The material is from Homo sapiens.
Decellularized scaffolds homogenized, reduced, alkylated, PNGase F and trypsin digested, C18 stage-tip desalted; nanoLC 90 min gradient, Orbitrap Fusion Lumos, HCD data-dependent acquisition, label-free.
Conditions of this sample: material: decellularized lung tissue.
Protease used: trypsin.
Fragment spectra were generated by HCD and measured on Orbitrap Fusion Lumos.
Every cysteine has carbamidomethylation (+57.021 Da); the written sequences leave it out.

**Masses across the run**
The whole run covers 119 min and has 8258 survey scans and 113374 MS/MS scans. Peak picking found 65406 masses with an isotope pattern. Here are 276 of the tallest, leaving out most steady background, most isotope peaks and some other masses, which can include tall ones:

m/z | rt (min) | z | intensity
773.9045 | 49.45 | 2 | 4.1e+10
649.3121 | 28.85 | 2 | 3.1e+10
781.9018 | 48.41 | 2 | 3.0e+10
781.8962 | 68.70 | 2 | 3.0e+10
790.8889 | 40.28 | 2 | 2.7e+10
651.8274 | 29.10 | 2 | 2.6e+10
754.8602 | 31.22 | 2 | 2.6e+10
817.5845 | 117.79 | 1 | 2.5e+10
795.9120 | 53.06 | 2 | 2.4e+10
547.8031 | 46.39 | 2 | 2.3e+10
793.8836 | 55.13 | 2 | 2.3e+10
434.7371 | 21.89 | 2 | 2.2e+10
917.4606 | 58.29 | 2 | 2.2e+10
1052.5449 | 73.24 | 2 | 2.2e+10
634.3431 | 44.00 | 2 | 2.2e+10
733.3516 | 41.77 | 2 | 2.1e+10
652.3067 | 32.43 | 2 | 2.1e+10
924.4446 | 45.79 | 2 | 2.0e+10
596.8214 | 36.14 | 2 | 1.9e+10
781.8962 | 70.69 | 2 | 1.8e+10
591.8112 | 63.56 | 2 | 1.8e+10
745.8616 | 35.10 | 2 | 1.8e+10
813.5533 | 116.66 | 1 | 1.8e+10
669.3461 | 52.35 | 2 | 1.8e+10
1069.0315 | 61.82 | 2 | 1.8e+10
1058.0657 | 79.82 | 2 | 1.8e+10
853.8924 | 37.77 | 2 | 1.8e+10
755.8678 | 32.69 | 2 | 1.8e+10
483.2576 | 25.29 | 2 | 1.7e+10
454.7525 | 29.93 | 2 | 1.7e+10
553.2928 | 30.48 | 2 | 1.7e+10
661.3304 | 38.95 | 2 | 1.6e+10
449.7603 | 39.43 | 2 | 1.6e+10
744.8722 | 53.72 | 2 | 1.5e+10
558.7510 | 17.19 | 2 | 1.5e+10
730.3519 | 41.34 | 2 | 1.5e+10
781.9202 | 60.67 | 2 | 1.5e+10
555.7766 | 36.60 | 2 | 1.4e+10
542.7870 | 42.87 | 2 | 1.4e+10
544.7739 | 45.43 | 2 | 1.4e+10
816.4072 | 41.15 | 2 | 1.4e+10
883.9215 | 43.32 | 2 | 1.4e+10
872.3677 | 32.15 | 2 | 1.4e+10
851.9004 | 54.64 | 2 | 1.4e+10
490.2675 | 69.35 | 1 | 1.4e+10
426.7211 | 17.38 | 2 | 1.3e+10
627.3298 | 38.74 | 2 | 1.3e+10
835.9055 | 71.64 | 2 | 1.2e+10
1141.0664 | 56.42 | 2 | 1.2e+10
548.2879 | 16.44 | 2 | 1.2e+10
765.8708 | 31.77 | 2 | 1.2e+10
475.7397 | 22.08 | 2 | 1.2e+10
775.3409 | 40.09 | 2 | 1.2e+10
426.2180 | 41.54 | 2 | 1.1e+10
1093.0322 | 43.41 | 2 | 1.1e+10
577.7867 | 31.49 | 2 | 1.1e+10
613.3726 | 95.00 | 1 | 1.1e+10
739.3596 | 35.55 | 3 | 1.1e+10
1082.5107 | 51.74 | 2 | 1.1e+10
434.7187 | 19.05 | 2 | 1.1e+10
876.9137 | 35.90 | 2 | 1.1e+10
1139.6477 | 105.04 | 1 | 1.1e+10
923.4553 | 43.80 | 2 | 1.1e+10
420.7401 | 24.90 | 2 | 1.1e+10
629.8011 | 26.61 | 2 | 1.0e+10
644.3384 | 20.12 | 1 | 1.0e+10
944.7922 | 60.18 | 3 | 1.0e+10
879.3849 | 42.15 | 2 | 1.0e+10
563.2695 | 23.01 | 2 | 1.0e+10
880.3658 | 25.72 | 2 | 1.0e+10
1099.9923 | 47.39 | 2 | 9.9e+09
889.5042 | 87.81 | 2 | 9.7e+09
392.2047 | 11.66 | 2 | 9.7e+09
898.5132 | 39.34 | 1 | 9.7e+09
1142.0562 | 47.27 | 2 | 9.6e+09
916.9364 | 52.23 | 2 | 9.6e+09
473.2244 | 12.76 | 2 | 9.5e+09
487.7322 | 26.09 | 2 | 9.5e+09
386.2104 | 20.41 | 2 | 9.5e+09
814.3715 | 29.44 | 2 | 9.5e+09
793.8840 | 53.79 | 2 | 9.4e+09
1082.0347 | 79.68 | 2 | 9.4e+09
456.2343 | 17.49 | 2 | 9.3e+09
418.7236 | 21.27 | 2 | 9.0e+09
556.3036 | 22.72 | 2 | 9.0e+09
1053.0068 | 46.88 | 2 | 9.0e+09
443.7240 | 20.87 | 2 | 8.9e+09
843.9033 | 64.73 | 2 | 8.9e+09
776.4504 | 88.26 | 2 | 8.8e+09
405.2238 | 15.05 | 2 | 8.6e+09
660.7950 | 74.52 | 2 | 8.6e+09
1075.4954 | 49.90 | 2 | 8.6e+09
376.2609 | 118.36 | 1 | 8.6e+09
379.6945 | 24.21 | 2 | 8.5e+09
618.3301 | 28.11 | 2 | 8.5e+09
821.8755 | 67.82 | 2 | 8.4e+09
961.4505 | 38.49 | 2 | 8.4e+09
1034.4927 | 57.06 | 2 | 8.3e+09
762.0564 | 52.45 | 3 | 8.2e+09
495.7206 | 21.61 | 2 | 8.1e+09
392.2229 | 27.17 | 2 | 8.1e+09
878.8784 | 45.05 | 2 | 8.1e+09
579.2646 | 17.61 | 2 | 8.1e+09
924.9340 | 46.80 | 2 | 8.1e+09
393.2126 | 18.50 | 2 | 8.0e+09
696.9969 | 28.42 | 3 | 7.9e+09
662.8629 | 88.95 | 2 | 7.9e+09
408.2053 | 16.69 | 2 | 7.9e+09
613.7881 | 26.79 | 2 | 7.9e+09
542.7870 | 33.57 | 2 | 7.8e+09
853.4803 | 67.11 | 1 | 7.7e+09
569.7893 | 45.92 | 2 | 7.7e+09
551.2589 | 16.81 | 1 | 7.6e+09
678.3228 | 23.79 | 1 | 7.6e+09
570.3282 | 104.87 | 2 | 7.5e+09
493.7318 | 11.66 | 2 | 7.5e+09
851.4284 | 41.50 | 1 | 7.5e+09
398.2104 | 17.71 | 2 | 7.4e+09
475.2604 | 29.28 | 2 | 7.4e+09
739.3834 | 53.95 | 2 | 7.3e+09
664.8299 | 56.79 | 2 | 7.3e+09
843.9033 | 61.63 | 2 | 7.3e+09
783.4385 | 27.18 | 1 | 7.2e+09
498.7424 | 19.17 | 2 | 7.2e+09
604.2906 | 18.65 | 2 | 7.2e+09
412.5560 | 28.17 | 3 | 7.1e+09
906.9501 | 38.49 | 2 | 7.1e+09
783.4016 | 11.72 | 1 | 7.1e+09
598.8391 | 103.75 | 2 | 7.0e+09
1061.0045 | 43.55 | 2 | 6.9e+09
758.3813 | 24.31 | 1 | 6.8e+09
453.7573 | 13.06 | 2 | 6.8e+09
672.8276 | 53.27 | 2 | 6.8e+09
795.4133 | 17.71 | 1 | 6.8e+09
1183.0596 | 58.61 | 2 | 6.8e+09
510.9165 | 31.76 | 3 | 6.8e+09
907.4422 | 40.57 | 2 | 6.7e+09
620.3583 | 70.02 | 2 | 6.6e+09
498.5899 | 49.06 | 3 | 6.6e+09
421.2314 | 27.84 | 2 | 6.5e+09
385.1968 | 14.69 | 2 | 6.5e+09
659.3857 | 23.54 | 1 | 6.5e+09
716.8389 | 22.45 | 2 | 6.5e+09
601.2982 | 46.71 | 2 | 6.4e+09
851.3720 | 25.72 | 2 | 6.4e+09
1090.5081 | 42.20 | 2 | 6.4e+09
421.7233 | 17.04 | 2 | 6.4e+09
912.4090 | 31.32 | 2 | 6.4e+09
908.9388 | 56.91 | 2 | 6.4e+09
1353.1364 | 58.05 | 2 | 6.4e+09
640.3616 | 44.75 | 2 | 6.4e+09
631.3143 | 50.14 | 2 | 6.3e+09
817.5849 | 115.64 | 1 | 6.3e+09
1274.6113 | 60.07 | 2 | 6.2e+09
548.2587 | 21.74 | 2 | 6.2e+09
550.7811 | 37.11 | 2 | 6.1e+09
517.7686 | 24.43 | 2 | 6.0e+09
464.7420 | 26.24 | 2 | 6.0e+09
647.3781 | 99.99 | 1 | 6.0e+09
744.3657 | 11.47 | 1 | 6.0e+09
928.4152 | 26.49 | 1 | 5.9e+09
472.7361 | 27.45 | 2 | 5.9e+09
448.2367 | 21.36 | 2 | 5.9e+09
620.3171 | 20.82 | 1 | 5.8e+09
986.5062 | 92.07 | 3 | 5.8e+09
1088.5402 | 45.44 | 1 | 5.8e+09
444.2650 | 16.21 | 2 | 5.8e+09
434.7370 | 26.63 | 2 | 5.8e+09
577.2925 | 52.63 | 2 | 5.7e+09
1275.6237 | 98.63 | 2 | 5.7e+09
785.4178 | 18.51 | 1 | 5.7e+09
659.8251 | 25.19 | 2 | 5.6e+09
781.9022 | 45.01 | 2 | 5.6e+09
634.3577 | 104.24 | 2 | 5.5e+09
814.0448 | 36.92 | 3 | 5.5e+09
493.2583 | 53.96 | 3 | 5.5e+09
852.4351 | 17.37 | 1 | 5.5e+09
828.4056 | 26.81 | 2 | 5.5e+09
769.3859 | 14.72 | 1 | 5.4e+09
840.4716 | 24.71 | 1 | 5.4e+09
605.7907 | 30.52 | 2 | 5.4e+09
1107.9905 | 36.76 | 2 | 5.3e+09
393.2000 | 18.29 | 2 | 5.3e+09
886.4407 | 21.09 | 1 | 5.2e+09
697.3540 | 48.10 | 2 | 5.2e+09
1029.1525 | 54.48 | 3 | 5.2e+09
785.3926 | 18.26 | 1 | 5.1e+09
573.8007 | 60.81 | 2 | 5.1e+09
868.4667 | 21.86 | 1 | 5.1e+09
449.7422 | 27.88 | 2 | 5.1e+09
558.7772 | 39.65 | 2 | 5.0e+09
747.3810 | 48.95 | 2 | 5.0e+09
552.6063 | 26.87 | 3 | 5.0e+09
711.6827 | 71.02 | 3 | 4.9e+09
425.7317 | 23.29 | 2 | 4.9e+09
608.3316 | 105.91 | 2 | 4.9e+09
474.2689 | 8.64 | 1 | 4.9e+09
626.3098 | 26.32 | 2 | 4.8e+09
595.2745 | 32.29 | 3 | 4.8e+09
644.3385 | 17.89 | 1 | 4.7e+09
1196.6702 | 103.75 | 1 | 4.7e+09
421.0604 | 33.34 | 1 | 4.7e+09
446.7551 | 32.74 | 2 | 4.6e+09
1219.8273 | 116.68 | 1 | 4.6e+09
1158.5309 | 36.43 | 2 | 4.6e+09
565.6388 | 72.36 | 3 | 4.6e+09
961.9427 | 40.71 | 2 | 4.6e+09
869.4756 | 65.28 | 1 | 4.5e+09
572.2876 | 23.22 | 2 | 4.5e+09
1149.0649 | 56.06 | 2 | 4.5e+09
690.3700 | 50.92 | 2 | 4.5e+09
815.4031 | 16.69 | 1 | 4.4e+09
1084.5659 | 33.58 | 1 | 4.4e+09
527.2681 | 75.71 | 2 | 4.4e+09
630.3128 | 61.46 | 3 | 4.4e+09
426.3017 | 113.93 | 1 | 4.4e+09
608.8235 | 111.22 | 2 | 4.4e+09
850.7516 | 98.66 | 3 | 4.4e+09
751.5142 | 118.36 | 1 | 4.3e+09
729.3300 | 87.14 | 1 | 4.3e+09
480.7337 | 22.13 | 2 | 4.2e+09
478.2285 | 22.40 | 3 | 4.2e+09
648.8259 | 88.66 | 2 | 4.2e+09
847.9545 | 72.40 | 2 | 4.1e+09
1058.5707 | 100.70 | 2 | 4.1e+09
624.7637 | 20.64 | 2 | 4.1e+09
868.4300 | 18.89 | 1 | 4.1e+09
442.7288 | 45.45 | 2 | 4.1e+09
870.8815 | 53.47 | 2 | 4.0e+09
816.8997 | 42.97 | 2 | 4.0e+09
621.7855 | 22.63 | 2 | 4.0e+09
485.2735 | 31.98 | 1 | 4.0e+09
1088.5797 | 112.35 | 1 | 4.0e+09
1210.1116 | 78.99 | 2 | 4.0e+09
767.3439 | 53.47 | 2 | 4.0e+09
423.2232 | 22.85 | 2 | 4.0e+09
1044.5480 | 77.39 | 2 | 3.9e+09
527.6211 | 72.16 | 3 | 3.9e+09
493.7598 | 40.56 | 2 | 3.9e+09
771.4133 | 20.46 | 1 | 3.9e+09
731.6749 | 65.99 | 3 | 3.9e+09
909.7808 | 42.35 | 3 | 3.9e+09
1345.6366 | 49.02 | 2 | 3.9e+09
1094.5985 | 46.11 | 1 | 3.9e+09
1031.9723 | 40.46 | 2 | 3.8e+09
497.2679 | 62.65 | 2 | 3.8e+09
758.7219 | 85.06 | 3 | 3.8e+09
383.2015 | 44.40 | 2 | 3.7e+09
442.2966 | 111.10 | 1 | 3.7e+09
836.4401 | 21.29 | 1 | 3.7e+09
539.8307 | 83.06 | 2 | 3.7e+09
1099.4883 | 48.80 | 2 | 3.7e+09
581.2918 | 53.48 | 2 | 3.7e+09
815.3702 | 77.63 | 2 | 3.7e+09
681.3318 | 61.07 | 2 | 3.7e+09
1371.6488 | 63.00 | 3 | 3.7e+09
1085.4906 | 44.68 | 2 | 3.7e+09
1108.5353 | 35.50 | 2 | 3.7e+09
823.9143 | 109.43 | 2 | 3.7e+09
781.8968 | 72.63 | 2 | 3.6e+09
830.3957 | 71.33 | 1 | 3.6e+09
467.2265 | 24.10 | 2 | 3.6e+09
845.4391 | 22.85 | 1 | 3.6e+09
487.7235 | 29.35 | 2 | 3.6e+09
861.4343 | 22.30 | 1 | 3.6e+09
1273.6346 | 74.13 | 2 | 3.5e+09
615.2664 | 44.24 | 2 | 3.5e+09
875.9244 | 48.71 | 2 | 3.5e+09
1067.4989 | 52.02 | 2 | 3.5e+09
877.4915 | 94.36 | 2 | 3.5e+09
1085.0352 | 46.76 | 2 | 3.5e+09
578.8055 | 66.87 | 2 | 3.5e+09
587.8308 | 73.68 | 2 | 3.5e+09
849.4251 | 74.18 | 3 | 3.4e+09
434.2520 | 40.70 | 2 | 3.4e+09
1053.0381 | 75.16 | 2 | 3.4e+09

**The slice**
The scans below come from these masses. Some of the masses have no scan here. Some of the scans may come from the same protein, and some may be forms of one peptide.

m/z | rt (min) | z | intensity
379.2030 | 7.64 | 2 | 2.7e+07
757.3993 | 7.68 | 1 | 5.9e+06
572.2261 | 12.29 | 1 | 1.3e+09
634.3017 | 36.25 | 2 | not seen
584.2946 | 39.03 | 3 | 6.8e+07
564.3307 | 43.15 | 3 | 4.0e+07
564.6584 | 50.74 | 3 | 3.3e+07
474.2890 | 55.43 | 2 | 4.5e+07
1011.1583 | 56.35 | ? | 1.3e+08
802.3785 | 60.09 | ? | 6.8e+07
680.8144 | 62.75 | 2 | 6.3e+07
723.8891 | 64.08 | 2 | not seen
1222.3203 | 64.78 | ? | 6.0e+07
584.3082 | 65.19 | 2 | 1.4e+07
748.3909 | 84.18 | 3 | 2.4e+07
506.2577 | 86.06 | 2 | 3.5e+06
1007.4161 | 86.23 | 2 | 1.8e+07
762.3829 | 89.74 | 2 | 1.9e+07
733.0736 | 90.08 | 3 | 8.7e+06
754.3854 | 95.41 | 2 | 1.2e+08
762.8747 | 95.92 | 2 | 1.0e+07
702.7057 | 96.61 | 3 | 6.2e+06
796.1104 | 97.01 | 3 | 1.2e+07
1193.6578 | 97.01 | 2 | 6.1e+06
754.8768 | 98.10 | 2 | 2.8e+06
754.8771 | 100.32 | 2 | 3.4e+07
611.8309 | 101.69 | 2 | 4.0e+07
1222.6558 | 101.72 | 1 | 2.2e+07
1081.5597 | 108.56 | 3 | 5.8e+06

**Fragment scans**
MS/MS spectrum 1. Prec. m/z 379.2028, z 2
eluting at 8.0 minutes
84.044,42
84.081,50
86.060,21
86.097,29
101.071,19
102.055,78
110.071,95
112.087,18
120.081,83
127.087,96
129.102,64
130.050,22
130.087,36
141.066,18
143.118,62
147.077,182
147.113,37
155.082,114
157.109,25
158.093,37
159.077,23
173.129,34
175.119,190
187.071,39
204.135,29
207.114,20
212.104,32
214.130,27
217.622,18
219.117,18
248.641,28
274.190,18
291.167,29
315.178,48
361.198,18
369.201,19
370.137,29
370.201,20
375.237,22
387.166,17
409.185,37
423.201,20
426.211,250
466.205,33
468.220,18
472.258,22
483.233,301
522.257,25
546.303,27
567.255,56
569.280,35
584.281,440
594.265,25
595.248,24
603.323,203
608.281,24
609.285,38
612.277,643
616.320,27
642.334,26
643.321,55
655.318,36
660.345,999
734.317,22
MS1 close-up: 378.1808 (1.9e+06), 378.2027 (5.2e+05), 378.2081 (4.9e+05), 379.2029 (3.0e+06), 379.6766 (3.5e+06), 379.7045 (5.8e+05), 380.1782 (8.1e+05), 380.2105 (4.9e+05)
Putative peptide: PGGGNTVR
How sure: 99%
Protein: Growth/differentiation factor 10 (GDF10, P55107)
Marked peaks:
| m/z | ion |
|---|---|
| 112.087 | immonium R-17 |
| 127.087 | a2 |
| 155.082 | b2 |
| 157.109 | y1-18 |
| 158.093 | y1-17 |
| 175.119 | y1 |
| 212.104 | b3 |
| 274.190 | y2 |
| 370.201 | precursor-18^2 |
| 375.237 | y3 |
| 466.205 | b6-18 |
| 472.258 | y4-17 |
| 546.303 | y5 |
| 603.323 | y6 |
| 642.334 | y7-18 |
| 643.321 | y7-17 |
| 660.345 | y7 |

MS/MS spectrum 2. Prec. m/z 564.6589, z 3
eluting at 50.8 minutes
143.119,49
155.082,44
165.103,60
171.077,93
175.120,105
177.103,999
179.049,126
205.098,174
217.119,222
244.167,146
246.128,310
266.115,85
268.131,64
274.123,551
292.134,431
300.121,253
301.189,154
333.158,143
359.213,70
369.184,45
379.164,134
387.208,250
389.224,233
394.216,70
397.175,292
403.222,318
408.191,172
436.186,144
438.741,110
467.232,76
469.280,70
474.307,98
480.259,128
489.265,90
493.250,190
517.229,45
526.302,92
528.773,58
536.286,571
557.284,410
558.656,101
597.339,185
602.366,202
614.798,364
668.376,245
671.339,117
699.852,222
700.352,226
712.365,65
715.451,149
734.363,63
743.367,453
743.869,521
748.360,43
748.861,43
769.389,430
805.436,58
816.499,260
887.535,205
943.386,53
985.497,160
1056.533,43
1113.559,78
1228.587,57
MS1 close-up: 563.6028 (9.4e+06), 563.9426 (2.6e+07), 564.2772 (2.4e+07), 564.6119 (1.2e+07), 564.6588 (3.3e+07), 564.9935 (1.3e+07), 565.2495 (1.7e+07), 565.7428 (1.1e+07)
Putative peptide: IVRPSN(+0.98)HATIQSIVR
How sure: 90%
Protein: Growth/differentiation factor 10 (GDF10, P55107)
Marked peaks:
| m/z | ion |
|---|---|
| 175.120 | y1 |
| 394.216 | b7-18^2 |
| 403.222 | b7^2 |
| 438.741 | b8^2 |
| 474.307 | y4 |
| 480.259 | b9-18^2 |
| 489.265 | b9^2 |
| 558.656 | precursor-18^3 |
| 602.366 | y5 |
| 668.376 | b6 |
| 715.451 | y6 |
| 805.436 | b7 |
| 816.499 | y7 |
| 887.535 | y8 |

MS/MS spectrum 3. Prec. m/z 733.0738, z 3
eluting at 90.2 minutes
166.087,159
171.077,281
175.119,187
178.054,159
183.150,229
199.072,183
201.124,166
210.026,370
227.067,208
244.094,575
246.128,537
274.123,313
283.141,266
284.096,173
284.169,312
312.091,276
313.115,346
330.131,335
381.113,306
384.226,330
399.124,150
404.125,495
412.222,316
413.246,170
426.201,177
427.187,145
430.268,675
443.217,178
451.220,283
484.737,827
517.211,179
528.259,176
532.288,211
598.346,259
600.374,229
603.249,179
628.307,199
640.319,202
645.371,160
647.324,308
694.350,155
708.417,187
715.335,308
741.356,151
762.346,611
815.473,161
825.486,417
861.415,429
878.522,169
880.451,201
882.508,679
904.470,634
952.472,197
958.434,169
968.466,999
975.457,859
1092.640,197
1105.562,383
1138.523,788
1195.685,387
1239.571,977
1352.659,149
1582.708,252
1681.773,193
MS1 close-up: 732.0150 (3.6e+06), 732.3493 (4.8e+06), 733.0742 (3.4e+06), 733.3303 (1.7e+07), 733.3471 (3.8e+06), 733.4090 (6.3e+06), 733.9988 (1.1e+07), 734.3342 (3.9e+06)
Putative peptide: GPSGIP(+15.99)GLQGPAGPIGPQGLP(+15.99)GLK
How sure: 35%
Protein: Collagen alpha-2(VIII) chain (COL8A2, P25067), if the peptide is right
Marked peaks:
| m/z | ion |
|---|---|
| 384.226 | a5 |
| 412.222 | b5 |
| 413.246 | y8^2 |
| 430.268 | y4 |
| 600.374 | y6 |
| 825.486 | y8 |
| 880.451 | b10 |
| 882.508 | y9 |
| 1092.640 | y11 |
| 1105.562 | b13 |

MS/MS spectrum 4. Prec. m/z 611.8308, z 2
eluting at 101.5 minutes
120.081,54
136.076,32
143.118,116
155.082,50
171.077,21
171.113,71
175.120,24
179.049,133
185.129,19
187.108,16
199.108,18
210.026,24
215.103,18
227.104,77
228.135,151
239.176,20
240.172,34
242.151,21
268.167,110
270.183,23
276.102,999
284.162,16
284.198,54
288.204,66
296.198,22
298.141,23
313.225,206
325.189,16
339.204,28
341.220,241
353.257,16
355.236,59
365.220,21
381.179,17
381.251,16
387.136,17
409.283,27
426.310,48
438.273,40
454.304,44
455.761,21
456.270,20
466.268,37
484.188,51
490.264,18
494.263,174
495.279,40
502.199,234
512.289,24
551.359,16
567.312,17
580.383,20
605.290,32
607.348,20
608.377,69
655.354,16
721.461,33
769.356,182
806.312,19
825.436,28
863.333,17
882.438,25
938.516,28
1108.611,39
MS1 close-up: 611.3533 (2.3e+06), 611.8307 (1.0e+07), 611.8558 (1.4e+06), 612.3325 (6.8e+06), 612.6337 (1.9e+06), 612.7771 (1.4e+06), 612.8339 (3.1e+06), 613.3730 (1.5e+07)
Putative peptide: AVGIIPGIPEPC
How sure: 99%
Protein: Growth/differentiation factor 10 (GDF10, P55107)
Marked peaks:
| m/z | ion |
|---|---|
| 143.118 | a2 |
| 155.082 | internal PG |
| 171.113 | b2 |
| 179.049 | y1 |
| 199.108 | internal PE-28 |
| 227.104 | internal PE |
| 228.135 | b3 |
| 268.167 | internal IPG |
| 270.183 | internal VGI |
| 276.102 | y2 |
| 284.198 | internal GII |
| 313.225 | a4 |
| 341.220 | b4 |
| 365.220 | internal PGIP |
| 381.251 | internal GIIP |
| 387.136 | y3-18 |
| 426.310 | a5 |
| 454.304 | b5 |
| 484.188 | y4-18 |
| 494.263 | internal PGIPE |
| 502.199 | y4 |
| 551.359 | b6 |
| 580.383 | a7 |
| 608.377 | b7 |
| 721.461 | b8 |
| 769.356 | y7 |
| 882.438 | y8 |

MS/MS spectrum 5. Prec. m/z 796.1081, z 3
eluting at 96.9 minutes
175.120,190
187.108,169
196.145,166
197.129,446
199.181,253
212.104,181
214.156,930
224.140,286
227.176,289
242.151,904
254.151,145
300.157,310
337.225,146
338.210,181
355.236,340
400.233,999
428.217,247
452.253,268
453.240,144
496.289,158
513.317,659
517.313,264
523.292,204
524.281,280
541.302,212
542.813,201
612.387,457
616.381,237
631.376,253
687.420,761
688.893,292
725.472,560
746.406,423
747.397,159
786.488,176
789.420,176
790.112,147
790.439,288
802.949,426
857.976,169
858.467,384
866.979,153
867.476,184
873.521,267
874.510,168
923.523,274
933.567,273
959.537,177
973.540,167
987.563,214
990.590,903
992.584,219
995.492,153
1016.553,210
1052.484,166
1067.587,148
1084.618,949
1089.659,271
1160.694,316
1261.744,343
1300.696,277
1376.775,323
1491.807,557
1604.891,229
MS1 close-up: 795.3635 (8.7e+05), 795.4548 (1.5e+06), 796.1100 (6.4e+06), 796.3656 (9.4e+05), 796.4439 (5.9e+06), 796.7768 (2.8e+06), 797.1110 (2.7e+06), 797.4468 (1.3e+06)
Putative peptide: ILVYANDLAISEPNSVAVTLQR
How sure: 99%
Protein: Growth/differentiation factor 10 (GDF10, P55107)
Marked peaks:
| m/z | ion |
|---|---|
| 175.120 | y1 |
| 199.181 | a2 |
| 227.176 | b2 |
| 300.157 | internal DLA |
| 517.313 | y4 |
| 542.813 | y10^2 |
| 616.381 | y5 |
| 687.420 | y6 |
| 786.488 | y7 |
| 789.420 | b7 |
| 790.112 | precursor-18^3 |
| 790.439 | precursor-17^3 |
| 873.521 | y8 |
| 973.540 | b9 |
| 987.563 | y9 |
| 1067.587 | y10-17 |
| 1084.618 | y10 |
| 1300.696 | y12 |

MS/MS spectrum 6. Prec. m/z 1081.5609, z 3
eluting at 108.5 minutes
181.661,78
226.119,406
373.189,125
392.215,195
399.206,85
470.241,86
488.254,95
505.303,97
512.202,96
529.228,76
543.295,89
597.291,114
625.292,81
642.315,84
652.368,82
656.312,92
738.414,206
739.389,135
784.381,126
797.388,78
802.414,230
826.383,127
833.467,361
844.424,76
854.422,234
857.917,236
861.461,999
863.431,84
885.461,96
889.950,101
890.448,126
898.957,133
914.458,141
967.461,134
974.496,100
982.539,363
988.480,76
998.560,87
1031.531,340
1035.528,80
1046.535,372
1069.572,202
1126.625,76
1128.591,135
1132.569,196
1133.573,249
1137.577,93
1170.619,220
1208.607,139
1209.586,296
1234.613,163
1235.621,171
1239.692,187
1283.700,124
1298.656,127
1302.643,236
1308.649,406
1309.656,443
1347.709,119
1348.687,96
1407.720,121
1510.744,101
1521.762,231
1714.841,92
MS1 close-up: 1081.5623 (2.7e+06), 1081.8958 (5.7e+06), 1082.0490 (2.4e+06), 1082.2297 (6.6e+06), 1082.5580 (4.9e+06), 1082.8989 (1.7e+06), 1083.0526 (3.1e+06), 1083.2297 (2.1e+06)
Putative peptide: PQFGLGELSAHATPAFTAVLTSPFPASGM(+15.99)PVK
How sure: 60%
Could also be: PQFGLGELSAHATPAFTAVLTSPFPASGMP(+15.99)VK, probability 20%; PQFGLGELSAHATPAFTAVLTSPFP(+15.99)ASGMPVK, probability 10%
Same sequence; the site is what is uncertain.
Protein: Collagen alpha-2(VIII) chain (COL8A2, P25067)
Marked peaks, assuming the first:
| m/z | ion |
|---|---|
| 226.119 | b2 |
| 373.189 | b3 |
| 488.254 | internal PAFTA |
| 543.295 | b5 |
| 738.414 | y8-64 |
| 739.389 | b15^2 |
| 802.414 | y8 |
| 854.422 | b17-18^2 |
| 863.431 | b17^2 |
| 889.950 | b18-18^2 |
| 890.448 | b18-17^2 |
| 898.957 | b18^2 |
| 982.539 | y10-64 |
| 1046.535 | y10 |
| 1069.572 | y11-64 |
| 1133.573 | y11 |
| 1137.577 | b11 |
| 1170.619 | y12-64 |
| 1208.607 | b12 |
| 1234.613 | y12 |
| 1235.621 | y12 M+1 |
| 1283.700 | y13-64 |
| 1309.656 | b13 |
| 1347.709 | y13 |
| 1348.687 | b27^2 |

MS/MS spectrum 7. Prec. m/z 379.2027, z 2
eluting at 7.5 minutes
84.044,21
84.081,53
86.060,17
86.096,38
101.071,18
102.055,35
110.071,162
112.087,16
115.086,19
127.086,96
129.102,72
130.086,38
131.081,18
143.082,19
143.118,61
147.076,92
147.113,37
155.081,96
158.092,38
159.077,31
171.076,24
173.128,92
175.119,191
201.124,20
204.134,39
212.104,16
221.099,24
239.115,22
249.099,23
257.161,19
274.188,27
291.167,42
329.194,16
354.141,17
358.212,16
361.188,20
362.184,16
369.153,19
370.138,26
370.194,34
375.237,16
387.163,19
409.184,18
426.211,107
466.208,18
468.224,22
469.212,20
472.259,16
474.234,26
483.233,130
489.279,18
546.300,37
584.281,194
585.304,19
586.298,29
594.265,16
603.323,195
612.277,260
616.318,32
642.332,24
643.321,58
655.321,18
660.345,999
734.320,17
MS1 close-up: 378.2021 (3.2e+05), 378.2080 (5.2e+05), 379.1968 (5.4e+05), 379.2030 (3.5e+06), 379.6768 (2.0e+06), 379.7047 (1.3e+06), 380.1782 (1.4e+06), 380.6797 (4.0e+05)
Same precursor as scan 1. Recurring here: that scan's b2, b3, y1, y2, y3, y5, y6 and y7.
Putative peptide: PGGGNTVR
How sure: 99%
Protein: Growth/differentiation factor 10 (GDF10, P55107)
Marked peaks:
| m/z | ion |
|---|---|
| 112.087 | immonium R-17 |
| 127.086 | a2 |
| 155.081 | b2 |
| 158.092 | y1-17 |
| 173.128 | internal TV-28 |
| 175.119 | y1 |
| 201.124 | internal TV |
| 212.104 | b3 |
| 257.161 | y2-17 |
| 274.188 | y2 |
| 358.212 | y3-17 |
| 370.194 | precursor-18^2 |
| 375.237 | y3 |
| 466.208 | b6-18 |
| 489.279 | y4 |
| 546.300 | y5 |
| 586.298 | y6-17 |
| 603.323 | y6 |
| 642.332 | y7-18 |
| 643.321 | y7-17 |
| 660.345 | y7 |

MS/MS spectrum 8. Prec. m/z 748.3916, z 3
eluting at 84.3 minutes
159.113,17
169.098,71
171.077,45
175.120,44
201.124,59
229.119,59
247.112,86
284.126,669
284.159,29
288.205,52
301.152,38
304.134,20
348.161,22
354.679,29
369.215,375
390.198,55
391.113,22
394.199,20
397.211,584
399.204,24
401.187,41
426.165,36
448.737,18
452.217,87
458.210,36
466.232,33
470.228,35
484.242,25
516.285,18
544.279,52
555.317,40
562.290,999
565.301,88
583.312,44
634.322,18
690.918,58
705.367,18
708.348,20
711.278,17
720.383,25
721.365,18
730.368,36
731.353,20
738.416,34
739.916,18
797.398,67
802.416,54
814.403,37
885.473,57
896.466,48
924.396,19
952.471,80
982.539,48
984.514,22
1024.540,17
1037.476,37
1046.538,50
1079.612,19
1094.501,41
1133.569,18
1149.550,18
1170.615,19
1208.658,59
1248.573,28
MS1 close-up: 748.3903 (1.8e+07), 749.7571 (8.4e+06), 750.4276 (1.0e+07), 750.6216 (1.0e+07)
Putative peptide: HATPAFTAVLTSPFPASGM(+15.99)PVK
How sure: 60%
Could also be: HATPAFTAVLTSPFPASGMP(+15.99)VK, probability 15%
Same sequence; the site is what is uncertain.
Protein: Collagen alpha-2(VIII) chain (COL8A2, P25067), if the peptide is right
Marked peaks, assuming the first:
| m/z | ion |
|---|---|
| 354.679 | b7-18^2 |
| 390.198 | b8-18^2 |
| 399.204 | b8^2 |
| 448.737 | b9^2 |
| 634.322 | y6 |
| 705.367 | y7 |
| 708.348 | b7-18 |
| 738.416 | y8-64 |
| 797.398 | b8 |
| 802.416 | y8 |
| 896.466 | b9 |
| 982.539 | y10-64 |
| 1046.538 | y10 |
| 1133.569 | y11 |
| 1170.615 | y12-64 |

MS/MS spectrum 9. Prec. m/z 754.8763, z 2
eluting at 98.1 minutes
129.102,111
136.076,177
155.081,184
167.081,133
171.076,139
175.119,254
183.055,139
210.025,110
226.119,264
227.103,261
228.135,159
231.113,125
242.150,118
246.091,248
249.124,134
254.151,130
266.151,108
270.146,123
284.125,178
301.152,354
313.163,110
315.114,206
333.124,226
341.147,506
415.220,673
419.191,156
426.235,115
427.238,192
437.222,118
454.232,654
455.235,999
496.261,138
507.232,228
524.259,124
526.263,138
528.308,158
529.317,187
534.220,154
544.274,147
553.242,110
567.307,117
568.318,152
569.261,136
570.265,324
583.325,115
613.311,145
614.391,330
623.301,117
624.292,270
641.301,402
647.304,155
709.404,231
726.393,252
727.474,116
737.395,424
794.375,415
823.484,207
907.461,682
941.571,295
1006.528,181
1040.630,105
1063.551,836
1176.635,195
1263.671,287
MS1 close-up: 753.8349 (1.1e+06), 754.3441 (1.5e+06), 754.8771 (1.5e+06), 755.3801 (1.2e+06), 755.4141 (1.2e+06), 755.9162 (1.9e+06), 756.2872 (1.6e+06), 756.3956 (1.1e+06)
Putative peptide: MNSLGVLFLDEN(+0.98)R
How sure: 98%
Protein: Growth/differentiation factor 10 (GDF10, P55107)
Marked peaks:
| m/z | ion |
|---|---|
| 175.119 | y1 |
| 246.091 | b2 |
| 315.114 | b3-18 |
| 333.124 | b3 |
| 419.191 | y3 |
| 454.232 | y7^2 |
| 534.220 | y4 |
| 647.304 | y5 |
| 794.375 | y6 |
| 907.461 | y7 |
| 1006.528 | y8 |
| 1063.551 | y9 |
| 1176.635 | y10 |
| 1263.671 | y11 |

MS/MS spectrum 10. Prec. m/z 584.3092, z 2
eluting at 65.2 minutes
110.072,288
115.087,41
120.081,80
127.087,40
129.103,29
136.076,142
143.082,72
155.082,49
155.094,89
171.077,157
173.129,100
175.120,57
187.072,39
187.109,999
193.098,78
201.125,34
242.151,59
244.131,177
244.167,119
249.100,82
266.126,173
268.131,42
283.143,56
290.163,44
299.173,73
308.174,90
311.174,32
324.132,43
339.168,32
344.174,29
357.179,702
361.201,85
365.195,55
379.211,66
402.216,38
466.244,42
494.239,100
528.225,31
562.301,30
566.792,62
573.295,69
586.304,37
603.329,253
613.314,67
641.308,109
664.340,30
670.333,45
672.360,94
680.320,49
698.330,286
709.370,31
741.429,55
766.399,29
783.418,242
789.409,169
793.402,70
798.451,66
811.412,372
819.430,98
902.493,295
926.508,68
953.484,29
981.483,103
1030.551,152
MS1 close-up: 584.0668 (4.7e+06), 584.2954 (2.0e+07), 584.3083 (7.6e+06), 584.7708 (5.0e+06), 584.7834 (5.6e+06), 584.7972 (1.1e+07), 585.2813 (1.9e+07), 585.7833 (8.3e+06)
Putative peptide: HQLWPSPFR
How sure: 99%
Protein: Growth/differentiation factor 10 (GDF10, P55107)
Marked peaks:
| m/z | ion |
|---|---|
| 110.072 | immonium H |
| 120.081 | immonium F |
| 175.120 | y1 |
| 249.100 | b2-17 |
| 266.126 | b2 |
| 361.201 | b3-18 |
| 379.211 | b3 |
| 402.216 | y3-17 |
| 586.304 | y5-17 |
| 603.329 | y5 |
| 789.409 | y6 |
| 902.493 | y7 |
| 1030.551 | y8 |

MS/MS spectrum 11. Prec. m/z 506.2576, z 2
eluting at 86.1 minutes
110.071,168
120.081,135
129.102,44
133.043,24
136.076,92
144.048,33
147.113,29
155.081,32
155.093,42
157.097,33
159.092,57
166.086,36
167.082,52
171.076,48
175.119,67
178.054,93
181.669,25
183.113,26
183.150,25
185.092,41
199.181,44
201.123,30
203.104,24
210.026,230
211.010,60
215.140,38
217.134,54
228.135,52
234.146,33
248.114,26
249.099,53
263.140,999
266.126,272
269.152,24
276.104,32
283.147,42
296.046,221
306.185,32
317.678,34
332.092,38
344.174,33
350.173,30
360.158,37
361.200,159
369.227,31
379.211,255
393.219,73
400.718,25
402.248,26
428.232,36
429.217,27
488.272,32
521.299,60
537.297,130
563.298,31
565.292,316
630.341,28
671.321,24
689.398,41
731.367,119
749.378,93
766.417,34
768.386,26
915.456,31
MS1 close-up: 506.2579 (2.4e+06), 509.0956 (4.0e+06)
Putative peptide: HQLWPSPF
How sure: 99%
Protein: Growth/differentiation factor 10 (GDF10, P55107)
Marked peaks:
| m/z | ion |
|---|---|
| 110.071 | immonium H |
| 120.081 | immonium F |
| 157.097 | internal PS-28 |
| 159.092 | immonium W |
| 166.086 | y1 |
| 167.082 | internal PS-18 |
| 185.092 | internal PS |
| 248.114 | b2-18 |
| 249.099 | b2-17 |
| 263.140 | y2 |
| 266.126 | b2 |
| 283.147 | b4^2 |
| 350.173 | y3 |
| 361.200 | b3-18 |
| 379.211 | b3 |
| 428.232 | internal QLW |
| 429.217 | y4-18 |
| 537.297 | a4 |
| 565.292 | b4 |
| 731.367 | b6-18 |
| 749.378 | b6 |

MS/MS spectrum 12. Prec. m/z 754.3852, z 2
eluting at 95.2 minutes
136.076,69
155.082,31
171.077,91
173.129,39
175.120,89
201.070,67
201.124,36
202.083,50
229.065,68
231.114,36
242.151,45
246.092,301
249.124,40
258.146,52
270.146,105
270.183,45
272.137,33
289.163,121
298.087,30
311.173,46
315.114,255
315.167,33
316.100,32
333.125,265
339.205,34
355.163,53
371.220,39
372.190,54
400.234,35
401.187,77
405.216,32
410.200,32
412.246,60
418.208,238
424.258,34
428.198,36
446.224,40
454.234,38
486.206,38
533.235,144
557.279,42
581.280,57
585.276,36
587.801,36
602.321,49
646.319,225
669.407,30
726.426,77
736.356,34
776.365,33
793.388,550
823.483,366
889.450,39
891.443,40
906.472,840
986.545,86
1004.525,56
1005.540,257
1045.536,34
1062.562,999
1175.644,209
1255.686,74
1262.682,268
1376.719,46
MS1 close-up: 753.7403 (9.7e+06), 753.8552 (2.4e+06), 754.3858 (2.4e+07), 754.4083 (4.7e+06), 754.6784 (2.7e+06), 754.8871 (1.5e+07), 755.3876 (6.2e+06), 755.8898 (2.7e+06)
Compared with scan 9, this peptide measures about 0.98 Da lighter. Recurring here: scan 9's b2, b3 and y1. Shifted by that mass: scan 9's y3 to 418.208, y4 to 533.235, y5 to 646.319, y6 to 793.388, y7 to 906.472.
Putative peptide: MNSLGVLFLDENR
How sure: 99%
Protein: Growth/differentiation factor 10 (GDF10, P55107)
Marked peaks:
| m/z | ion |
|---|---|
| 173.129 | internal SL-28 |
| 175.120 | y1 |
| 201.124 | internal SL |
| 202.083 | internal NS |
| 229.065 | b2-17 |
| 246.092 | b2 |
| 258.146 | internal SLG |
| 270.183 | internal LGV |
| 272.137 | y2-17 |
| 289.163 | y2 |
| 315.114 | b3-18 |
| 315.167 | internal NSL |
| 316.100 | b3-17 |
| 333.125 | b3 |
| 372.190 | internal NSLG |
| 418.208 | y3 |
| 428.198 | b4-18 |
| 486.206 | b5-17 |
| 533.235 | y4 |
| 585.276 | b6-17 |
| 646.319 | y5 |
| 776.365 | y6-17 |
| 793.388 | y6 |
| 889.450 | y7-17 |
| 906.472 | y7 |
| 1005.540 | y8 |
| 1045.536 | y9-17 |
| 1062.562 | y9 |
| 1175.644 | y10 |
| 1262.682 | y11 |
| 1376.719 | y12 |

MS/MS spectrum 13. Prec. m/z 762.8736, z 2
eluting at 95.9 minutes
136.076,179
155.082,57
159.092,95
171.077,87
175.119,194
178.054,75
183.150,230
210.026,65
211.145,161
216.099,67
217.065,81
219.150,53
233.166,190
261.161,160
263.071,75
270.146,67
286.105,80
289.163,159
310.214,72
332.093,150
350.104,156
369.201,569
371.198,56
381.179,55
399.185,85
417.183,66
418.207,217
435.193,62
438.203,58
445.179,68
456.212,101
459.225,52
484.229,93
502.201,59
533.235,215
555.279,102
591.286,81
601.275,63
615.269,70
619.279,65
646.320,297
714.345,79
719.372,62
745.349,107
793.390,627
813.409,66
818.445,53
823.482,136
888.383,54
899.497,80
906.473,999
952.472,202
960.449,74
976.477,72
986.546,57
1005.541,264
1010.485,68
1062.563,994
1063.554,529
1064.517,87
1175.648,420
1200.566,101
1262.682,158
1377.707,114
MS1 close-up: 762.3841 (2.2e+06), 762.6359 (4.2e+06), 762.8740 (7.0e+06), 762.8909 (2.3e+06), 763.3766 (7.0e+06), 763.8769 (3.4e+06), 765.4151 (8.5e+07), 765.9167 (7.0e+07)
Relative to scan 12, the neutral mass is about 16.98 Da heavier. Shared peaks include that scan's y4, y5, y6, y7, y8, y9, y10 and y11. Moved by the same mass: that scan's b2 to 263.071, b3 to 350.104.
Putative peptide: M(+15.99)N(+0.98)SLGVLFLDENR
How sure: 99%
Protein: Growth/differentiation factor 10 (GDF10, P55107)
Marked peaks:
| m/z | ion |
|---|---|
| 175.119 | y1 |
| 233.166 | internal LF-28 |
| 261.161 | internal LF |
| 263.071 | b2 |
| 286.105 | b3-64 |
| 289.163 | y2 |
| 332.093 | b3-18 |
| 350.104 | b3 |
| 418.207 | y3 |
| 445.179 | b4-18 |
| 456.212 | b5-64 |
| 502.201 | b5-18 |
| 533.235 | y4 |
| 555.279 | b6-64 |
| 591.286 | a6 |
| 619.279 | b6 |
| 646.320 | y5 |
| 793.390 | y6 |
| 906.473 | y7 |
| 1005.541 | y8 |
| 1062.563 | y9 |
| 1175.648 | y10 |
| 1262.682 | y11 |
| 1377.707 | y12 |

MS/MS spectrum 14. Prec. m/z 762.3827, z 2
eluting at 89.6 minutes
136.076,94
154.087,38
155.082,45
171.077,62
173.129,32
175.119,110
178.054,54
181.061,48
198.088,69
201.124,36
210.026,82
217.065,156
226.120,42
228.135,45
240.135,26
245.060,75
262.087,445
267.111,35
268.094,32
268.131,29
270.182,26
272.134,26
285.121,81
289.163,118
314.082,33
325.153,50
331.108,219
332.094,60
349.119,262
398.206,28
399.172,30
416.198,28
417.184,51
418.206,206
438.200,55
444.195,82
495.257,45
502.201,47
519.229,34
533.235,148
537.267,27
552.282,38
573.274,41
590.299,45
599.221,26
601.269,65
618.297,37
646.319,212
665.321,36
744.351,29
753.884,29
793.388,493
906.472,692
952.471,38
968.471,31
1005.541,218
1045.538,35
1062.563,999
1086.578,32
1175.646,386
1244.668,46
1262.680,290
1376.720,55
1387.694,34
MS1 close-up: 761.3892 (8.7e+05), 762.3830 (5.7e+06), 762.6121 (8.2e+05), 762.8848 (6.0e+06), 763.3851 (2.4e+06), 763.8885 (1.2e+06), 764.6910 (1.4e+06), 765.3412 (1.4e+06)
Compared with scan 13, this peptide measures about 0.98 Da lighter. Recurring here: that scan's y4, y5, y6, y7, y8, y9, y10 and y11. Moved by the same mass: that scan's b2 to 262.087, b3 to 349.119, b6 to 618.297, y12 to 1376.720.
Putative peptide: M(+15.99)NSLGVLFLDENR
How sure: 99%
Protein: Growth/differentiation factor 10 (GDF10, P55107)
Marked peaks:
| m/z | ion |
|---|---|
| 173.129 | internal SL-28 |
| 175.119 | y1 |
| 198.088 | b2-64 |
| 201.124 | internal SL |
| 245.060 | b2-17 |
| 262.087 | b2 |
| 270.182 | internal LGV |
| 272.134 | y2-17 |
| 285.121 | b3-64 |
| 289.163 | y2 |
| 331.108 | b3-18 |
| 332.094 | b3-17 |
| 349.119 | b3 |
| 398.206 | b4-64 |
| 418.206 | y3 |
| 444.195 | b4-18 |
| 502.201 | b5-17 |
| 519.229 | b5 |
| 533.235 | y4 |
| 590.299 | a6 |
| 601.269 | b6-17 |
| 618.297 | b6 |
| 646.319 | y5 |
| 793.388 | y6 |
| 906.472 | y7 |
| 1005.541 | y8 |
| 1045.538 | y9-17 |
| 1062.563 | y9 |
| 1175.646 | y10 |
| 1244.668 | y11-18 |
| 1262.680 | y11 |
| 1376.720 | y12 |

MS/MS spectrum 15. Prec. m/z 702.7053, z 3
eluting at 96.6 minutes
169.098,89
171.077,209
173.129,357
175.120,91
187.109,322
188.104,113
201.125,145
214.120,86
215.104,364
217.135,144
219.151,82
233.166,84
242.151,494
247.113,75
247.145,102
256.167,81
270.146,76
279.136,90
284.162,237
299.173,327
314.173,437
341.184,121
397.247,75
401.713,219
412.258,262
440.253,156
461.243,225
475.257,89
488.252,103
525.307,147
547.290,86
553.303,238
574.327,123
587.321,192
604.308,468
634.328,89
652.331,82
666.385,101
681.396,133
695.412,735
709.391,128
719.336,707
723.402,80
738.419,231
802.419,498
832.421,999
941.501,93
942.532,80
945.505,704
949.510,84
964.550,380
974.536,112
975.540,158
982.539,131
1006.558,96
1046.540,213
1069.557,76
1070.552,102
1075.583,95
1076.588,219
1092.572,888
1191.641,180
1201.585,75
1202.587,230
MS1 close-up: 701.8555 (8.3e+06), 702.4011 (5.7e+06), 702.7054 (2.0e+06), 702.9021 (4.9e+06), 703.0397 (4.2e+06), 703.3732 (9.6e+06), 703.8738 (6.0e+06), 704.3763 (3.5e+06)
Putative peptide: ATPAFTAVLTSPFPASGM(+15.99)PVK
How sure: 60%
Could also be: ATPAFTAVLTSPFPASGMP(+15.99)VK, probability 20%
Same sequence; the site is what is uncertain.
Protein: Collagen alpha-2(VIII) chain (COL8A2, P25067), if the peptide is right
Marked peaks, assuming the first:
| m/z | ion |
|---|---|
| 242.151 | a3 |
| 270.146 | b3 |
| 341.184 | b4 |
| 401.713 | y8^2 |
| 488.252 | b5 |
| 547.290 | y5 |
| 634.328 | y6 |
| 738.419 | y8-64 |
| 802.419 | y8 |
| 982.539 | y10-64 |
| 1046.540 | y10 |

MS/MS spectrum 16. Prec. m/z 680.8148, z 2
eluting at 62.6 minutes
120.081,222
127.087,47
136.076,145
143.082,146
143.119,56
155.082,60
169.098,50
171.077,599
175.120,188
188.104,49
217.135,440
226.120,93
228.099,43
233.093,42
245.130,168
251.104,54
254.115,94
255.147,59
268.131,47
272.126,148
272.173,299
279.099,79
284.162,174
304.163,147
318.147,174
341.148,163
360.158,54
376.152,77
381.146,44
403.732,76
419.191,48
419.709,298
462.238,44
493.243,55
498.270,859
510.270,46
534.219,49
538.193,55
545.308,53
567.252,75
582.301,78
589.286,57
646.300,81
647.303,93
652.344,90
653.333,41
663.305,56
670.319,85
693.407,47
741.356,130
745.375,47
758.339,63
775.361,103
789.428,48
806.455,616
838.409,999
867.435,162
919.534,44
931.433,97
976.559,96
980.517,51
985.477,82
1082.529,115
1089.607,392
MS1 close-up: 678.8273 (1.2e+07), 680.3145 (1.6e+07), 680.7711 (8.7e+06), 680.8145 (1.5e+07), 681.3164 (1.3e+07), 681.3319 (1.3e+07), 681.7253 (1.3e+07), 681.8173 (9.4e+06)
Putative peptide: YDPFPAGDPEPR
How sure: 99%
Protein: Growth/differentiation factor 10 (GDF10, P55107)
Marked peaks:
| m/z | ion |
|---|---|
| 120.081 | immonium F |
| 136.076 | immonium Y |
| 169.098 | internal PA |
| 175.120 | y1 |
| 217.135 | internal PF-28 |
| 226.120 | internal PAG |
| 245.130 | internal PF |
| 251.104 | a2 |
| 255.147 | y2-17 |
| 272.173 | y2 |
| 279.099 | b2 |
| 341.148 | internal PAGD |
| 360.158 | internal DPF |
| 376.152 | b3 |
| 419.709 | y8^2 |
| 493.243 | y9^2 |
| 498.270 | y4 |
| 670.319 | y6 |
| 741.356 | y7 |
| 838.409 | y8 |
| 985.477 | y9 |
| 1082.529 | y10 |

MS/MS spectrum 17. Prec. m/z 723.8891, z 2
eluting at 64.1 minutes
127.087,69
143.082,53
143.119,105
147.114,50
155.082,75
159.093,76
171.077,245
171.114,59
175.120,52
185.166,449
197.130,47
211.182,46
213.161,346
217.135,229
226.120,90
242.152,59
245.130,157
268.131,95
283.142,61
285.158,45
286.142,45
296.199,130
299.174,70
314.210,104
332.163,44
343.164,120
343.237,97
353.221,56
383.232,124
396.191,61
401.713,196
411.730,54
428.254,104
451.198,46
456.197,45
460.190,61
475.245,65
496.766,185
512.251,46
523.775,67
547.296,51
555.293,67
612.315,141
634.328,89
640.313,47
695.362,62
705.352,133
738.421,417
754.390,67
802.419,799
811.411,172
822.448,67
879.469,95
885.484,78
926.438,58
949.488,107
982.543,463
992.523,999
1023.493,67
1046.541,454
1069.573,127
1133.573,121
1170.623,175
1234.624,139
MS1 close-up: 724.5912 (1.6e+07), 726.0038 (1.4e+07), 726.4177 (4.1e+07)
Putative peptide: VLTSPFPASGM(+15.99)PVK
How sure: 98%
Protein: Collagen alpha-2(VIII) chain (COL8A2, P25067)
Marked peaks:
| m/z | ion |
|---|---|
| 147.114 | y1 |
| 185.166 | a2 |
| 213.161 | b2 |
| 268.131 | internal TSP-18 |
| 286.142 | internal TSP |
| 296.199 | b3-18 |
| 314.210 | b3 |
| 332.163 | internal SPF |
| 343.237 | y3 |
| 383.232 | b4-18 |
| 401.713 | y8^2 |
| 460.190 | internal PASGM(+15.99) |
| 475.245 | y9^2 |
| 523.775 | y10^2 |
| 547.296 | y5 |
| 634.328 | y6 |
| 738.421 | y8-64 |
| 802.419 | y8 |
| 885.484 | y9-64 |
| 949.488 | y9 |
| 982.543 | y10-64 |
| 1046.541 | y10 |
| 1069.573 | y11-64 |
| 1133.573 | y11 |
| 1170.623 | y12-64 |
| 1234.624 | y12 |

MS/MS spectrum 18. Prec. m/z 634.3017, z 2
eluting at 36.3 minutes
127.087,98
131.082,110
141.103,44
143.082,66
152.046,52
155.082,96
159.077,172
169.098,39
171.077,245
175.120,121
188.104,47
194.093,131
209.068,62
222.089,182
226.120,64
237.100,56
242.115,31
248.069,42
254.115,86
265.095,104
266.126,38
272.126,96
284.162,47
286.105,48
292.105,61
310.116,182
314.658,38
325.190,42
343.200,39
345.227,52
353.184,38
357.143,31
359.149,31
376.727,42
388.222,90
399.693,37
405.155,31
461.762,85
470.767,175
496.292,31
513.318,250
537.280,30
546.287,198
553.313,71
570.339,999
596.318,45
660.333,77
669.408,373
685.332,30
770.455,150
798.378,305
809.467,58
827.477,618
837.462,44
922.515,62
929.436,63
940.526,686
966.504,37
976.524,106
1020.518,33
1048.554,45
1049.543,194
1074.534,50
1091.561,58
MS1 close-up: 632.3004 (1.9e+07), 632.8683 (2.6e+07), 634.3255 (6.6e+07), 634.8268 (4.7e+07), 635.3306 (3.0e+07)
Putative peptide: GEP(+15.99)GLP(+15.99)GPP(+15.99)GEGR
How sure: 35%
Protein: Collagen alpha-2(VIII) chain (COL8A2, P25067), if the peptide is right
Marked peaks:
| m/z | ion |
|---|---|
| 159.077 | a2 |
| 175.120 | y1 |
| 272.126 | a3 |
| 314.658 | y6^2 |
| 357.143 | b4 |
| 399.693 | y8^2 |
| 685.332 | y7 |
| 798.378 | y8 |

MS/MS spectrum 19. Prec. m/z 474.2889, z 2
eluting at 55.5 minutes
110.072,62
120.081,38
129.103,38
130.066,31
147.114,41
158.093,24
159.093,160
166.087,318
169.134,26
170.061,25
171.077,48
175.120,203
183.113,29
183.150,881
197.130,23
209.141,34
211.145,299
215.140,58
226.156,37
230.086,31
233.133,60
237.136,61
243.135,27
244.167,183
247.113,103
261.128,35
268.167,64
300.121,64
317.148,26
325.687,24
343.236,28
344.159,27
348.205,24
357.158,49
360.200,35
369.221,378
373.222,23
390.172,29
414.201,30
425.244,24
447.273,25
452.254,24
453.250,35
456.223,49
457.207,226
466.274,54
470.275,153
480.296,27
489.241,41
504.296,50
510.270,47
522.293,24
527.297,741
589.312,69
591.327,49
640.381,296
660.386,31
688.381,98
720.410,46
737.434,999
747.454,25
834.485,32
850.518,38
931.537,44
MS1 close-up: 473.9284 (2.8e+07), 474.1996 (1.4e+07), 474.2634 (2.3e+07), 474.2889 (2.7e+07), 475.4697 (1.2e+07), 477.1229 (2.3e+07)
Putative peptide: PLPLGPPTR
How sure: 99%
Protein: Growth/differentiation factor 10 (GDF10, P55107)
Marked peaks:
| m/z | ion |
|---|---|
| 158.093 | y1-17 |
| 175.120 | y1 |
| 183.150 | a2 |
| 211.145 | b2 |
| 268.167 | internal PLG |
| 369.221 | y7^2 |
| 373.222 | y3 |
| 453.250 | y4-17 |
| 470.275 | y4 |
| 510.270 | y5-17 |
| 527.297 | y5 |
| 640.381 | y6 |
| 720.410 | y7-17 |
| 737.434 | y7 |
| 850.518 | y8 |

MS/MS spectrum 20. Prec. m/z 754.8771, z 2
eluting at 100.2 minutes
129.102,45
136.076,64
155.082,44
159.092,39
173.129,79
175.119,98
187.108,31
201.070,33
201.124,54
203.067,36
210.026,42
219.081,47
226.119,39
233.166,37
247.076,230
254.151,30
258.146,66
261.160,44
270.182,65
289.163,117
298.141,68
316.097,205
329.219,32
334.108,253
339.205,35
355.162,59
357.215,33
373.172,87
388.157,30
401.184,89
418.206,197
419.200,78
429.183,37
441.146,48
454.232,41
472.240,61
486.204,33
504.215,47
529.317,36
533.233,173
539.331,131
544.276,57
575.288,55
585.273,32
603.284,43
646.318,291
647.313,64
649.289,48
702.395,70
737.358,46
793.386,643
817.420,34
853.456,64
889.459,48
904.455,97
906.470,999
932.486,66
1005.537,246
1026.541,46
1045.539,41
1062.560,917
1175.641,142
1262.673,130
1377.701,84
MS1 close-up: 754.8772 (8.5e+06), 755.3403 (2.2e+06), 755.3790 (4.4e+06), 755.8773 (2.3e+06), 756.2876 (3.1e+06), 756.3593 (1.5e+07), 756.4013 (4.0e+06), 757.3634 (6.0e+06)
Compared with scan 12, the neutral mass is about 0.98 Da heavier. Shared peaks include that scan's y4, y5, y6, y7, y8, y9, y10 and y11. Moved by the same mass: that scan's b2 to 247.076, b3 to 334.108, y12 to 1377.701.
Putative peptide: MN(+0.98)SLGVLFLDENR
How sure: 99%
Protein: Growth/differentiation factor 10 (GDF10, P55107)
Marked peaks:
| m/z | ion |
|---|---|
| 173.129 | internal SL-28 |
| 175.119 | y1 |
| 201.124 | internal SL |
| 203.067 | internal N(+0.98)S |
| 219.081 | a2 |
| 233.166 | internal LF-28 |
| 247.076 | b2 |
| 258.146 | internal SLG |
| 261.160 | internal LF |
| 270.182 | internal LGV |
| 289.163 | y2 |
| 316.097 | b3-18 |
| 334.108 | b3 |
| 357.215 | internal SLGV |
| 373.172 | internal N(+0.98)SLG |
| 418.206 | y3 |
| 429.183 | b4-18 |
| 486.204 | b5-18 |
| 504.215 | b5 |
| 533.233 | y4 |
| 575.288 | a6 |
| 585.273 | b6-18 |
| 603.284 | b6 |
| 646.318 | y5 |
| 793.386 | y6 |
| 906.470 | y7 |
| 1005.537 | y8 |
| 1045.539 | y9-17 |
| 1062.560 | y9 |
| 1175.641 | y10 |
| 1262.673 | y11 |
| 1377.701 | y12 |

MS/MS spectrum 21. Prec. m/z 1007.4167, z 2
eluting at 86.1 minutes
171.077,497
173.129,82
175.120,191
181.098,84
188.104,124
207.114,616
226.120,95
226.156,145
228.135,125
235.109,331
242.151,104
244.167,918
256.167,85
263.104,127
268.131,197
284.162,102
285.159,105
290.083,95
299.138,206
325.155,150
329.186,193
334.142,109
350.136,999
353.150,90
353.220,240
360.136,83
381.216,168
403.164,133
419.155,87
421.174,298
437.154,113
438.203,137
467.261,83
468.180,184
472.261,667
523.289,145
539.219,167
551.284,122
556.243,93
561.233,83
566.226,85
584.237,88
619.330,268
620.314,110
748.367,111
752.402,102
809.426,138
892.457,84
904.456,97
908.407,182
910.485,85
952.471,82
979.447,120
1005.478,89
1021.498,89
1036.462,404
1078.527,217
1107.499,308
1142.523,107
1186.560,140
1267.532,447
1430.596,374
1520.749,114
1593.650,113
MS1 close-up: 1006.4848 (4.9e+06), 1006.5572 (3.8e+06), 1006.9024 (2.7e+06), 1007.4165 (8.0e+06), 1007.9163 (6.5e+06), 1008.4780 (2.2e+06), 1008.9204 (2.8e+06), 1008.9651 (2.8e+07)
Putative peptide: SFDAYYCAGACEFPMPK
How sure: 99%
Protein: Growth/differentiation factor 10 (GDF10, P55107)
Marked peaks:
| m/z | ion |
|---|---|
| 207.114 | a2 |
| 226.156 | y2-18 |
| 235.109 | b2 |
| 244.167 | y2 |
| 263.104 | internal FD |
| 290.083 | internal CE |
| 334.142 | internal FDA |
| 350.136 | b3 |
| 360.136 | internal CAGA |
| 403.164 | b4-18 |
| 421.174 | b4 |
| 437.154 | internal CEF |
| 472.261 | y4 |
| 556.243 | a5 |
| 566.226 | b5-18 |
| 584.237 | b5 |
| 619.330 | y5 |
| 748.367 | y6 |
| 908.407 | y7 |
| 979.447 | y8 |
| 1036.462 | y9 |
| 1107.499 | y10 |
| 1267.532 | y11 |
| 1430.596 | y12 |
| 1593.650 | y13 |

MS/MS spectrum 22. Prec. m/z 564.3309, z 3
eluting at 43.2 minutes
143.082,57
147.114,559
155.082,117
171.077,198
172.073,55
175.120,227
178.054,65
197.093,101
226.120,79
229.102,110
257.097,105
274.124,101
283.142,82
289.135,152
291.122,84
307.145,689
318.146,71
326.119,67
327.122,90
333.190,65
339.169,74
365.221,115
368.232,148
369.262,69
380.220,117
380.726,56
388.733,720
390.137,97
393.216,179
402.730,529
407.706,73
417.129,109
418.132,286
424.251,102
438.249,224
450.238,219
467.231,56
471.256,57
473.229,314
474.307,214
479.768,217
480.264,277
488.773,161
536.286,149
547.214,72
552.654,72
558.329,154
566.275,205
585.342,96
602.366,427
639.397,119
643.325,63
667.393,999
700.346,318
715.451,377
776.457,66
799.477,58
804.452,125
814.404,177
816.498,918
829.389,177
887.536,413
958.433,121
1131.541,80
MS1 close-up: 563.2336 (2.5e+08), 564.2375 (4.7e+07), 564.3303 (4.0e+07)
Against scan 2, this peptide measures about 0.98 Da lighter. Shared peaks include scan 2's y1, y4, y5, y6, y7 and y8. Shifted by that mass, divided by the ion's charge: that scan's b6 to 667.393, b7 to 804.452, b7^2 to 402.730, b8^2 to 438.249, b9^2 to 488.773.
Putative peptide: IVRPSNHATIQSIVR
How sure: 99%
Protein: Growth/differentiation factor 10 (GDF10, P55107)
Marked peaks:
| m/z | ion |
|---|---|
| 175.120 | y1 |
| 369.262 | b3 |
| 402.730 | b7^2 |
| 438.249 | b8^2 |
| 474.307 | y4 |
| 479.768 | b9-18^2 |
| 480.264 | b9-17^2 |
| 488.773 | b9^2 |
| 558.329 | precursor-18^3 |
| 585.342 | y5-17 |
| 602.366 | y5 |
| 639.397 | a6 |
| 667.393 | b6 |
| 715.451 | y6 |
| 776.457 | a7 |
| 799.477 | y7-17 |
| 804.452 | b7 |
| 816.498 | y7 |
| 887.536 | y8 |

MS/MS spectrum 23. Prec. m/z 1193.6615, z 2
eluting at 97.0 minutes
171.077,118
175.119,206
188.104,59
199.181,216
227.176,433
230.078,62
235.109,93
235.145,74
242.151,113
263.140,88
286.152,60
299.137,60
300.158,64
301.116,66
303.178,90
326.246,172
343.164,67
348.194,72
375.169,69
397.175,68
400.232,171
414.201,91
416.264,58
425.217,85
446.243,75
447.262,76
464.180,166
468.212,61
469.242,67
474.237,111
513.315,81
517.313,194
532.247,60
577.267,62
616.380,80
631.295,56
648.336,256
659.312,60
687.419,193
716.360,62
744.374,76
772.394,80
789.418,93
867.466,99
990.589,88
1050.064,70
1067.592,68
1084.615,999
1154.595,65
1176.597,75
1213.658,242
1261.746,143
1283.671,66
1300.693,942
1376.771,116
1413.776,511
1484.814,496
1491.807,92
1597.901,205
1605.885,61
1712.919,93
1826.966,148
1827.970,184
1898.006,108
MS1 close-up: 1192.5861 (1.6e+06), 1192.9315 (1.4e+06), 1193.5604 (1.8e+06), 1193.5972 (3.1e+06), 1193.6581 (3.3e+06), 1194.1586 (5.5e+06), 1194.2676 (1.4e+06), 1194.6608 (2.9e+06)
The same neutral mass as scan 5, at another charge and at about the same time. The peaks in common include that scan's b2, b7, y1, y4, y5, y6, y10 and y12.
Putative peptide: ILVYANDLAISEPNSVAVTLQR
How sure: 99%
Protein: Growth/differentiation factor 10 (GDF10, P55107)
Marked peaks:
| m/z | ion |
|---|---|
| 175.119 | y1 |
| 199.181 | a2 |
| 227.176 | b2 |
| 230.078 | internal ND |
| 235.109 | internal YA |
| 235.145 | internal VY-28 |
| 242.151 | internal LQ |
| 263.140 | internal VY |
| 286.152 | y2-17 |
| 299.137 | internal PNS |
| 300.158 | internal DLA |
| 301.116 | internal AND |
| 303.178 | y2 |
| 326.246 | b3 |
| 343.164 | internal NDL |
| 414.201 | internal ANDL |
| 416.264 | y3 |
| 447.262 | internal LVYA |
| 464.180 | internal YAND |
| 469.242 | internal PNSVA |
| 517.313 | y4 |
| 616.380 | y5 |
| 687.419 | y6 |
| 772.394 | b7-17 |
| 789.418 | b7 |
| 1067.592 | y10-17 |
| 1084.615 | y10 |
| 1213.658 | y11 |
| 1283.671 | y12-17 |
| 1300.693 | y12 |
| 1413.776 | y13 |
| 1484.814 | y14 |
| 1597.901 | y15 |
| 1712.919 | y16 |
| 1826.966 | y17 |
| 1827.970 | y17 M+1 |
| 1898.006 | y18 |

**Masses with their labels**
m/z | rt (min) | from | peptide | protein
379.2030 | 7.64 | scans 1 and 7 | PGGGNTVR | GDF10
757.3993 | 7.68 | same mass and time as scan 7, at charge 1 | PGGGNTVR | GDF10
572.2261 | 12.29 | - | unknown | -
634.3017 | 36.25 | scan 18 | GEP(+15.99)GLP(+15.99)GPP(+15.99)GEGR (only a guess) | COL8A2, if the peptide is right
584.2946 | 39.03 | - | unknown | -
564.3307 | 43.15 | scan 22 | IVRPSNHATIQSIVR | GDF10
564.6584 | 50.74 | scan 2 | IVRPSN(+0.98)HATIQSIVR | GDF10
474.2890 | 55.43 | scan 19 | PLPLGPPTR | GDF10
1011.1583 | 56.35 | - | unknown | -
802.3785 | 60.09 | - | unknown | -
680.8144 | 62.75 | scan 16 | YDPFPAGDPEPR | GDF10
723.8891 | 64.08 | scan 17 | VLTSPFPASGM(+15.99)PVK | COL8A2
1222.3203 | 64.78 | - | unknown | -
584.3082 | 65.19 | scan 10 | HQLWPSPFR | GDF10
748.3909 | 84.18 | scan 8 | HATPAFTAVLTSPFPASGM(+15.99)PVK (uncertain) | COL8A2, if the peptide is right
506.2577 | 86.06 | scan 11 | HQLWPSPF | GDF10
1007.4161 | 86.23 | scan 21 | SFDAYYCAGACEFPMPK | GDF10
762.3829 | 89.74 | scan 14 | M(+15.99)NSLGVLFLDENR | GDF10
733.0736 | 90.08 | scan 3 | GPSGIP(+15.99)GLQGPAGPIGPQGLP(+15.99)GLK (only a guess) | COL8A2, if the peptide is right
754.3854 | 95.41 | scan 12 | MNSLGVLFLDENR | GDF10
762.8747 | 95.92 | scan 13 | M(+15.99)N(+0.98)SLGVLFLDENR | GDF10
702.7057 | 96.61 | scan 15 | ATPAFTAVLTSPFPASGM(+15.99)PVK (uncertain) | COL8A2, if the peptide is right
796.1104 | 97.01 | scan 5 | ILVYANDLAISEPNSVAVTLQR | GDF10
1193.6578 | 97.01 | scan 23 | ILVYANDLAISEPNSVAVTLQR | GDF10
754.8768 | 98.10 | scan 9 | MNSLGVLFLDEN(+0.98)R | GDF10
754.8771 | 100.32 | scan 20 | MN(+0.98)SLGVLFLDENR | GDF10
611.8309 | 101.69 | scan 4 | AVGIIPGIPEPC | GDF10
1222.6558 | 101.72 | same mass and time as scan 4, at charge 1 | AVGIIPGIPEPC | GDF10
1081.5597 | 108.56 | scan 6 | PQFGLGELSAHATPAFTAVLTSPFPASGM(+15.99)PVK (site uncertain) | COL8A2

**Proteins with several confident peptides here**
- Scans 1, 2, 4, 5, 7, 9, 10, 11, 12, 13, 14, 16, 19, 20, 21, 22 and 23: 10 peptides of Growth/differentiation factor 10 (GDF10, P55107). These scans cover residues 93-100, 161-169, 244-277, 321-329, 399-442 and 448-460 of its 478 residues.
- Scans 6 and 17: 2 peptides of Collagen alpha-2(VIII) chain (COL8A2, P25067). These scans cover residues 562-593 of its 703 residues. Scans 3, 8, 15 and 18 may belong here too.